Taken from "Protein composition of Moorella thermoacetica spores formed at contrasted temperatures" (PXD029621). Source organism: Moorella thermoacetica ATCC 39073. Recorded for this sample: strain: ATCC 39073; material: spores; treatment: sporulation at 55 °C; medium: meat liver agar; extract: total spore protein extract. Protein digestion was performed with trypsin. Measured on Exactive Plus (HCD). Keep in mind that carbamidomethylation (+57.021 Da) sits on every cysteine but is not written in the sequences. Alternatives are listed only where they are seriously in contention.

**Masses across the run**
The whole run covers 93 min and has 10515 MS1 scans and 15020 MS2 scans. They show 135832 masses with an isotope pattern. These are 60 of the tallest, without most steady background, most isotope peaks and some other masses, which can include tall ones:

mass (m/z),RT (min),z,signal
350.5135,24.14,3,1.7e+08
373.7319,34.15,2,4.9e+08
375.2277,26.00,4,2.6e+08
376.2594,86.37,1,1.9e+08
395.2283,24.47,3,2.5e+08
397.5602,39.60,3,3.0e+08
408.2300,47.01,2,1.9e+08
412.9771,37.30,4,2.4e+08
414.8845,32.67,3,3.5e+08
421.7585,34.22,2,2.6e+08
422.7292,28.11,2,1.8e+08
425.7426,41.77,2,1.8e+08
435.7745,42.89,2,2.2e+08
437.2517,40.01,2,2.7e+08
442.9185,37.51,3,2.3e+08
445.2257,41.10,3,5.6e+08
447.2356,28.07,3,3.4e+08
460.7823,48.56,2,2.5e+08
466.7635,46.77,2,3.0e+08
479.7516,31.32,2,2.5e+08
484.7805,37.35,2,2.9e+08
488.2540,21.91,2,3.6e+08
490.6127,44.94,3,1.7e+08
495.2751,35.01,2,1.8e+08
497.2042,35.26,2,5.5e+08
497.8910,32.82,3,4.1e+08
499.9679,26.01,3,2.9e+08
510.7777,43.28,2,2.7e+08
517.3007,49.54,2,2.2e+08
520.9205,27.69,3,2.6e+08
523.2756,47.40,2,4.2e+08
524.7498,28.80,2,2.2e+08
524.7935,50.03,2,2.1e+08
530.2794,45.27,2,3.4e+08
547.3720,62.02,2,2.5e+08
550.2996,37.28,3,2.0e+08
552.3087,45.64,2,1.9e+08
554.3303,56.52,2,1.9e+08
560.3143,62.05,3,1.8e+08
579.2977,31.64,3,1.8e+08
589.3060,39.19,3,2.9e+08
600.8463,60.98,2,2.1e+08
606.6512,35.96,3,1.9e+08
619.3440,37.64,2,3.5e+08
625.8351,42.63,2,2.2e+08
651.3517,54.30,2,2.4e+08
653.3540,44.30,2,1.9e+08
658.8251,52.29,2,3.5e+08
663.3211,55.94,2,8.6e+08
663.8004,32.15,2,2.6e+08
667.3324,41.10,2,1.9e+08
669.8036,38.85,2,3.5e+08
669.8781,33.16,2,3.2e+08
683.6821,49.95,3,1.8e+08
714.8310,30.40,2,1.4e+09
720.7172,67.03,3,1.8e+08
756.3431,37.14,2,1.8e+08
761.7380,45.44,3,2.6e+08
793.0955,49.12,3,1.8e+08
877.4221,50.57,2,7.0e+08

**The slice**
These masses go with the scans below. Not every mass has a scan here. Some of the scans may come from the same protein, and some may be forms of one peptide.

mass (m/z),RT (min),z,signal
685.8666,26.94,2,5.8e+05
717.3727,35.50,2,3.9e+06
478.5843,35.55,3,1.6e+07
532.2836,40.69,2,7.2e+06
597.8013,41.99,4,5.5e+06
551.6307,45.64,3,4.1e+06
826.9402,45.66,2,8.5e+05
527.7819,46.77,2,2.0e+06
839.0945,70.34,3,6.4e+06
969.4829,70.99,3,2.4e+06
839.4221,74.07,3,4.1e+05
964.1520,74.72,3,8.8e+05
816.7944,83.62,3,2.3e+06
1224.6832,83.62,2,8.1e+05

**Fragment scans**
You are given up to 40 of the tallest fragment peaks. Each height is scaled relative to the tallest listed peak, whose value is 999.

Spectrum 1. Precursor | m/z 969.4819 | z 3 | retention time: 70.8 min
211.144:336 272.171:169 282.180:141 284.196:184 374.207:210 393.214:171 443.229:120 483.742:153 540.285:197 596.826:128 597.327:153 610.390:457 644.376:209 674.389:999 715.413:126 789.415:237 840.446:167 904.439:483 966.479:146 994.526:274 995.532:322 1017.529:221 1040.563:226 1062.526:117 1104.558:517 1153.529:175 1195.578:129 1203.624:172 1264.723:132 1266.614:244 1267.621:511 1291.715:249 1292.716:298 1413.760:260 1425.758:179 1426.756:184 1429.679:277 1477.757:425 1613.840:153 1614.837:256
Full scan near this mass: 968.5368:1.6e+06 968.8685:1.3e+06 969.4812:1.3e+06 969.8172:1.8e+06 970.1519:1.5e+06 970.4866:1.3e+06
Proposed peptides:
  AYKPAIAYDCIYPLYSIDDPALM(+15.99)VK	0.99
Fragment ions: 674.389 is y6; 1104.558 is y10; 1267.621 is y11; 904.439 is y8; 610.390 is y6-64; 1477.757 is y13; 211.144 is internal PL; 1429.679 is b12; 1413.760 is y13-64; 1266.614 is b11; 789.415 is y7; 1040.563 is y10-64; 1017.529 is y9; 374.207 is internal IYP; 644.376 is b6; 1153.529 is b10; 1203.624 is y11-64; 393.214 is y3; 840.446 is y8-64; 282.180 is internal PAI; 715.413 is b7; 443.229 is b4-17

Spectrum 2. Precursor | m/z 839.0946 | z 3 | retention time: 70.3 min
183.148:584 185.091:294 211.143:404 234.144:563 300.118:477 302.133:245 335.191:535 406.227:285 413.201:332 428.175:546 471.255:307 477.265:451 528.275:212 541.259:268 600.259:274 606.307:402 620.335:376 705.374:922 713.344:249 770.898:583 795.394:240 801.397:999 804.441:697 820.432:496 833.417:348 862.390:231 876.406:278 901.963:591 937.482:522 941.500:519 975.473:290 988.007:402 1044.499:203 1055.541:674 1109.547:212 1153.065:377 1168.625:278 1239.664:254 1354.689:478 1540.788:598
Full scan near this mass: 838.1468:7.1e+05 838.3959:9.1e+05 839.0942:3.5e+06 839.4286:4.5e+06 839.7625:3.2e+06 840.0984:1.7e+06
Proposed peptides:
  LPSDQTAYVSVDALNHVVEAATSK	0.99
Fragment ions: 801.397 is y23^3; 705.374 is y7; 804.441 is y8; 1055.541 is y10; 1540.788 is y15; 901.963 is y17^2; 183.148 is a2; 770.898 is y15^2; 234.144 is y2; 428.175 is internal PSDQ; 335.191 is y3; 937.482 is y18^2; 941.500 is y9; 820.432 is y16^2; 1354.689 is y13; 300.118 is internal PSD; 477.265 is y5; 211.143 is b2; 606.307 is y6; 988.007 is y19^2; 1153.065 is y22^2; 620.335 is y12^2; 833.417 is prec-17^3; 413.201 is b4; 471.255 is y9^2; 185.091 is internal PS; 975.473 is b9; 406.227 is y4; 876.406 is b8; 1168.625 is y11; 600.259 is internal PSDQTA; 541.259 is b5; 1239.664 is y12; 713.344 is b7; 302.133 is internal SVD; 528.275 is y10^2; 1109.547 is y21^2; 1044.499 is b10-18

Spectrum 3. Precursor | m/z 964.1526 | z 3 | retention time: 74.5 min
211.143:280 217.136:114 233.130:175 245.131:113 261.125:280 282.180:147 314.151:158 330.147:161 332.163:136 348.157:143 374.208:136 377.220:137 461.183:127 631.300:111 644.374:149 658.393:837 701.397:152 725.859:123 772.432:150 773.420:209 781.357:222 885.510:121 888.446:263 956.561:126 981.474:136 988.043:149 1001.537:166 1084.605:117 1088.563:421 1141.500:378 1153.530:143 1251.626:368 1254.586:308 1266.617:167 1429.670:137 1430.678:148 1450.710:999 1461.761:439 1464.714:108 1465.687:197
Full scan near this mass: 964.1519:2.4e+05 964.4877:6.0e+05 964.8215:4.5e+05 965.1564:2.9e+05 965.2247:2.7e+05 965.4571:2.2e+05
Compared with scan 1, this peptide measures about 15.99 Da lighter. Recurring here: that scan's b6, b10, b11 and b12. Moved by the same mass: scan 1's y3 to 377.220, y6 to 658.393, y7 to 773.420, y8 to 888.446, y9 to 1001.537.
Proposed peptides:
  AYKPAIAYDCIYPLYSIDDPALMVK	0.90
Fragment ions: 658.393 is y6; 1461.761 is y13; 1088.563 is y10; 1251.626 is y11; 888.446 is y8; 773.420 is y7; 1266.617 is b11; 1001.537 is y9; 644.374 is b6; 1430.678 is b12 M+1; 282.180 is internal PAI; 1153.530 is b10; 1429.670 is b12; 377.220 is y3; 374.208 is internal IYP

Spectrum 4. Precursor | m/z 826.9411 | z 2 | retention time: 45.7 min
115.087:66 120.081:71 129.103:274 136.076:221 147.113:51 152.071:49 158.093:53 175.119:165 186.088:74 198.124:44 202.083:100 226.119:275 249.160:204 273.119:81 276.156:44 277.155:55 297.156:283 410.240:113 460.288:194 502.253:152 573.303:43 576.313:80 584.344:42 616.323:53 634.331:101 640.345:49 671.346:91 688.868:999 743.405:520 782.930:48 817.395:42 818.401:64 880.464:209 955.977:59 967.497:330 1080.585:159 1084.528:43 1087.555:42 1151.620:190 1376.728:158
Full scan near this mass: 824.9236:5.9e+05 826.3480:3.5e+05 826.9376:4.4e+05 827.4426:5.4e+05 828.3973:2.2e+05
Proposed peptides:
  YLPQALSHPADLTAR	0.99
Fragment ions: 688.868 is y13^2; 743.405 is y7; 967.497 is y9; 297.156 is internal PQA; 226.119 is internal PQ; 136.076 is imm. Y; 880.464 is y8; 249.160 is a2; 460.288 is y4; 1151.620 is y11; 175.119 is y1; 1080.585 is y10; 1376.728 is y13; 410.240 is internal LPQA; 634.331 is internal PQALSH; 576.313 is y11^2; 277.155 is b2; 158.093 is y1-17; 640.345 is y12^2; 198.124 is internal PQ-28; 573.303 is b5

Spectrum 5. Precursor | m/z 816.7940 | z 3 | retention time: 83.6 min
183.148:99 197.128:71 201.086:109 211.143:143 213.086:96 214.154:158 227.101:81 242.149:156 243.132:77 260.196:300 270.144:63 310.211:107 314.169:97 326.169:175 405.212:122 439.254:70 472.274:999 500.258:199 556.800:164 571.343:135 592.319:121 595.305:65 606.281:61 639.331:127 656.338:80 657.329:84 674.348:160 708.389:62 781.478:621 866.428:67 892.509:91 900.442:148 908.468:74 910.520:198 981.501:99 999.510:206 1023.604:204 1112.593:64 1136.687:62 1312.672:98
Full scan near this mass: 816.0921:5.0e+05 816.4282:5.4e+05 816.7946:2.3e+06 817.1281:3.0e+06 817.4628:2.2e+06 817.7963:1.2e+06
Proposed peptides:
  QIYPATPEVLAEILEPIVPDLK	0.99
Fragment ions: 472.274 is y4; 781.478 is y7; 260.196 is y2; 999.510 is b9; 1023.604 is y9; 910.520 is y8; 326.169 is internal PEV; 674.348 is b6; 214.154 is a2; 242.149 is b2; 900.442 is b8; 211.143 is internal PI; 571.343 is y5; 639.331 is internal PEVLAE; 405.212 is b3; 201.086 is internal AE; 310.211 is internal PIV; 183.148 is internal PI-28; 981.501 is b9-18; 1312.672 is b12; 314.169 is internal LAE; 213.086 is internal PD; 892.509 is y8-18; 227.101 is internal PE; 656.338 is b6-18; 243.132 is internal EI; 197.128 is internal VP; 439.254 is internal PEVL; 595.305 is internal PATPEV; 1112.593 is b10; 270.144 is internal PAT; 1136.687 is y10

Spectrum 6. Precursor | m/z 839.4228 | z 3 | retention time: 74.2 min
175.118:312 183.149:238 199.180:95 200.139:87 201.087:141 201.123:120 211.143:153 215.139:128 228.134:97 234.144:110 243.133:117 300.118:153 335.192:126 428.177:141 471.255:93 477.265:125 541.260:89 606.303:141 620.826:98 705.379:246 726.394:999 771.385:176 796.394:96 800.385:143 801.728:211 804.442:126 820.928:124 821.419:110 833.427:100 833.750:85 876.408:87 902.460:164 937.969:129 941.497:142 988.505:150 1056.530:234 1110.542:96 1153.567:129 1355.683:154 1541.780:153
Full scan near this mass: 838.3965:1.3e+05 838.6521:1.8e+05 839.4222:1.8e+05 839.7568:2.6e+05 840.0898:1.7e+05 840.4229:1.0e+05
Against scan 2, the neutral mass is about 0.98 Da heavier. Shared peaks include that scan's y2, y3, y5, y6, y7, y8, y9 and y9^2. Moved by the same mass, divided by the ion's charge: that scan's y10 to 1056.530, y12^2 to 620.826, y13 to 1355.683, y15 to 1541.780, y15^2 to 771.385.
Proposed peptides:
  LPSDQTAYVSVDALN(+0.98)HVVEAATSK	0.99
Fragment ions: 705.379 is y7; 183.149 is a2; 1056.530 is y10; 801.728 is y23^3; 771.385 is y15^2; 902.460 is y17^2; 1355.683 is y13; 211.143 is b2; 1541.780 is y15; 300.118 is internal PSD; 988.505 is y19^2; 941.497 is y9; 428.177 is internal PSDQ; 606.303 is y6; 201.087 is internal EA; 937.969 is y18^2; 1153.567 is y22^2; 804.442 is y8; 335.192 is y3; 477.265 is y5; 820.928 is y16^2; 234.144 is y2; 833.427 is prec-18^3; 620.826 is y12^2; 471.255 is y9^2; 541.260 is b5; 876.408 is b8; 833.750 is prec-17^3

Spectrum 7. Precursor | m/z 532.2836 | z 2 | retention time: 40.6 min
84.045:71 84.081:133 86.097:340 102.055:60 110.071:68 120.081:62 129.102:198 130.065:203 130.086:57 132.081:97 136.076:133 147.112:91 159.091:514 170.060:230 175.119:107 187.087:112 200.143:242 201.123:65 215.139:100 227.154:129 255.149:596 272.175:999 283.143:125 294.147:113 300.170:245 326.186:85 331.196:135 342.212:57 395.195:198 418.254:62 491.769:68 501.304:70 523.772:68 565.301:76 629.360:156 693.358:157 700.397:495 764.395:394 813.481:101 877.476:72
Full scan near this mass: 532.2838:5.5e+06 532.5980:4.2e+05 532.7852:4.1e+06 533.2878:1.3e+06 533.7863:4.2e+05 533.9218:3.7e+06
Proposed peptides:
  WLAGAGITM(+15.99)K	0.99
Fragment ions: 272.175 is a2; 159.091 is imm. W; 700.397 is y8-64; 764.395 is y8; 86.097 is imm. L/I; 300.170 is b2; 395.195 is y3; 129.102 is y1-18; 693.358 is y7; 629.360 is y7-64; 331.196 is y3-64; 84.081 is imm. K-17; 294.147 is y2; 813.481 is y9-64; 215.139 is internal IT; 147.112 is y1; 565.301 is y5; 877.476 is y9; 501.304 is y5-64; 523.772 is prec-17^2; 130.086 is y1-17

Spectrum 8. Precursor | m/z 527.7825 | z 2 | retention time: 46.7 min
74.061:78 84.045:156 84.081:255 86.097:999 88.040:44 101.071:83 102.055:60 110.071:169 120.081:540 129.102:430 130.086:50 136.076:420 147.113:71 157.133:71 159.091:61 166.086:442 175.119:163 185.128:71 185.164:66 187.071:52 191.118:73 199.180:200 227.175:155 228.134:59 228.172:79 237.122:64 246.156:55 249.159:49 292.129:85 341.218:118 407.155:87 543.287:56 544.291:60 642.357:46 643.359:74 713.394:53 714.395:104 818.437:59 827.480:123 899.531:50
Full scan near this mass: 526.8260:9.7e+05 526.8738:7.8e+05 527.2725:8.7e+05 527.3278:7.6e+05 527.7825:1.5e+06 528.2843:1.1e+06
Proposed peptides:
  VKAIYQDAF	0.90
Fragment ions: 86.097 is imm. L/I; 120.081 is imm. F; 166.086 is y1; 136.076 is imm. Y; 84.081 is imm. K-17; 84.045 is imm. Q-17; 407.155 is internal YQD; 292.129 is internal YQ; 101.071 is imm. Q; 228.172 is b2; 185.128 is internal AI; 157.133 is internal AI-28; 237.122 is y2; 818.437 is b7; 187.071 is internal DA; 88.040 is imm. D

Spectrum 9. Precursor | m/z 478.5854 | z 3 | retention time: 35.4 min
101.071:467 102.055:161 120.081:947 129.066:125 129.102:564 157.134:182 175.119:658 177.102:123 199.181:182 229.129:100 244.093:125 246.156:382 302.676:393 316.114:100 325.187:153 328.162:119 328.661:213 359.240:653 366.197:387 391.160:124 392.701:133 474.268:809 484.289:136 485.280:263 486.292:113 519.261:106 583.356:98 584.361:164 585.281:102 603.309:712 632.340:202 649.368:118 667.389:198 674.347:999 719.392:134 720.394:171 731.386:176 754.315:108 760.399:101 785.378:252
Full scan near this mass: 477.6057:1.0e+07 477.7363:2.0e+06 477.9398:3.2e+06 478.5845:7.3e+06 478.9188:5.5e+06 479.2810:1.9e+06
Proposed peptides:
  LKDAGFQAEDIAR	0.98
Fragment ions: 674.347 is y6; 120.081 is imm. F; 474.268 is y4; 603.309 is y5; 175.119 is y1; 359.240 is y3; 101.071 is imm. Q; 246.156 is y2; 785.378 is y7-17; 632.340 is b6; 102.055 is imm. E; 392.701 is y7-18^2; 244.093 is internal DAG; 129.066 is internal AG; 391.160 is internal DAGF; 760.399 is b7; 229.129 is y2-17; 316.114 is internal AED

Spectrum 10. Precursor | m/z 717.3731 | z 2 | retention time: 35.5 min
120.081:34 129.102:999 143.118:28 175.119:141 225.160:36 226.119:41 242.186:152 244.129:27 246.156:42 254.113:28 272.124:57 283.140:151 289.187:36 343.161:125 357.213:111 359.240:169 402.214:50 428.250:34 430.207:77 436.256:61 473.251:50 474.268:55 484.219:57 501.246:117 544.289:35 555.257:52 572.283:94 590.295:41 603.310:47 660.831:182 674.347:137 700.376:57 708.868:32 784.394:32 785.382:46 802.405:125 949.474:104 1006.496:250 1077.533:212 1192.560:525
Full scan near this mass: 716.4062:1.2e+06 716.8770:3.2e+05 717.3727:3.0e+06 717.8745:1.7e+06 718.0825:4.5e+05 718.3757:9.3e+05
Same neutral mass as scan 9, in a different charge state and at about the same time. The peaks in common include scan 9's y1, y2, y3, y4, y5 and y6.
Proposed peptides:
  LKDAGFQAEDIAR	0.99
Fragment ions: 1192.560 is y11; 1006.496 is y9; 1077.533 is y10; 660.831 is y12^2; 359.240 is y3; 242.186 is b2; 175.119 is y1; 674.347 is y6; 802.405 is y7; 357.213 is b3; 949.474 is y8; 474.268 is y4; 603.310 is y5; 785.382 is y7-17; 246.156 is y2; 225.160 is b2-17; 428.250 is b4; 120.081 is imm. F; 784.394 is y7-18; 244.129 is internal KD

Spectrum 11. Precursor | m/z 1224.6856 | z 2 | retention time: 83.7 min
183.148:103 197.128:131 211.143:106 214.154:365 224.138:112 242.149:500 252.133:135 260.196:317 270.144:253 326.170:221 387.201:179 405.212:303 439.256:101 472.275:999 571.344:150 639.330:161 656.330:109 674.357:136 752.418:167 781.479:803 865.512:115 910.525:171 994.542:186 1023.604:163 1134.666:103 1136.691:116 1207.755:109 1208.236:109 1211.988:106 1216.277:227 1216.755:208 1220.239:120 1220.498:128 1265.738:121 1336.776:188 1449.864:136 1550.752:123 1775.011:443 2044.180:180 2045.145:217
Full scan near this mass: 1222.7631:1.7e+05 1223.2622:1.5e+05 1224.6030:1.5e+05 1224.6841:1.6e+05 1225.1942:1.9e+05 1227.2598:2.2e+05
The same neutral mass as scan 5, in a different charge state and at about the same time. Shared peaks include scan 5's b6, y2, y4, y5, y7, y8, y9 and y10.
Proposed peptides:
  QIYPATPEVLAEILEPIVPDLK	0.99
Fragment ions: 472.275 is y4; 781.479 is y7; 242.149 is b2; 1775.011 is y16; 214.154 is a2; 260.196 is y2; 405.212 is b3; 270.144 is internal PAT; 326.170 is internal PEV; 1336.776 is y12; 2044.180 is y19; 387.201 is b3-18; 910.525 is y8; 1023.604 is y9; 639.330 is internal PEVLAE; 571.344 is y5; 674.357 is b6; 1449.864 is y13; 252.133 is internal PAT-18; 197.128 is internal VP; 1265.738 is y11; 1136.691 is y10; 224.138 is b2-18; 656.330 is b6-18; 211.143 is internal PI; 183.148 is internal PI-28; 439.256 is internal PEVL

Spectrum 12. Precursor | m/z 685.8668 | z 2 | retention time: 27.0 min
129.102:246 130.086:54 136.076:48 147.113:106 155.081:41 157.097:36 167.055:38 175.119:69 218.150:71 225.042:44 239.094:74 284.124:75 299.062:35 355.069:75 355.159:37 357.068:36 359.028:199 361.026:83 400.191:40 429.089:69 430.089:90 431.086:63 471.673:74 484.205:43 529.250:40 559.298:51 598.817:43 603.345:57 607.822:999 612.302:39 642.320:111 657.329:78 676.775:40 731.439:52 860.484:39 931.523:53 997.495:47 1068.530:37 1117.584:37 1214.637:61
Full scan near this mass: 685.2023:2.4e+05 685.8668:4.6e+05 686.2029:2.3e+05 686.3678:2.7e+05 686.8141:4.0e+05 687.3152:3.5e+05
Proposed peptides:
  GVPGEAEKAASGVAK	0.99
Fragment ions: 607.822 is y13^2; 129.102 is a2; 147.113 is y1; 284.124 is internal PGE; 218.150 is y2; 1214.637 is y13; 603.345 is y7; 130.086 is y1-17; 931.523 is y10; 731.439 is y8; 559.298 is y12^2; 997.495 is b11; 598.817 is y13-18^2; 484.205 is internal PGEAE; 155.081 is internal PG; 860.484 is y9; 612.302 is internal PGEAEK; 1117.584 is y12; 355.159 is internal PGEA; 157.097 is b2

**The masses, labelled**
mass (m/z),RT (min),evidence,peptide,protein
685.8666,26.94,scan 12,GVPGEAEKAASGVAK,Iron-containing alcohol dehydrogenase (Q2RH78)
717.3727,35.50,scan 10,LKDAGFQAEDIAR,Iron-containing alcohol dehydrogenase (Q2RH78)
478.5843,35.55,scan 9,LKDAGFQAEDIAR,Iron-containing alcohol dehydrogenase (Q2RH78)
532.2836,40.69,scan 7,WLAGAGITM(+15.99)K,Iron-containing alcohol dehydrogenase (Q2RH78)
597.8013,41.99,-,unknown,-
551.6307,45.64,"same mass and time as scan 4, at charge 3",YLPQALSHPADLTAR,Iron-containing alcohol dehydrogenase (Q2RH78)
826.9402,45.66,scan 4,YLPQALSHPADLTAR,Iron-containing alcohol dehydrogenase (Q2RH78)
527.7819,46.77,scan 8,VKAIYQDAF,Iron-containing alcohol dehydrogenase (Q2RH78)
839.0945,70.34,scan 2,LPSDQTAYVSVDALNHVVEAATSK,Iron-containing alcohol dehydrogenase (Q2RH78)
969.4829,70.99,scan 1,AYKPAIAYDCIYPLYSIDDPALM(+15.99)VK,Iron-containing alcohol dehydrogenase (Q2RH78)
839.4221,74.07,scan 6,LPSDQTAYVSVDALN(+0.98)HVVEAATSK,Iron-containing alcohol dehydrogenase (Q2RH78)
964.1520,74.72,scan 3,AYKPAIAYDCIYPLYSIDDPALMVK,Iron-containing alcohol dehydrogenase (Q2RH78)
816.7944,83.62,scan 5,QIYPATPEVLAEILEPIVPDLK,Iron-containing alcohol dehydrogenase (Q2RH78)
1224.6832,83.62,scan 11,QIYPATPEVLAEILEPIVPDLK,Iron-containing alcohol dehydrogenase (Q2RH78)

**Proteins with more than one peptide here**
- Scans 1, 2, 3, 4, 5, 6, 7, 8, 9, 10, 11 and 12: 8 peptides of Iron-containing alcohol dehydrogenase (Moth_1911, Q2RH78). These scans cover residues 171-219, 239-253, 305-364 and 391-399 of its 399 residues.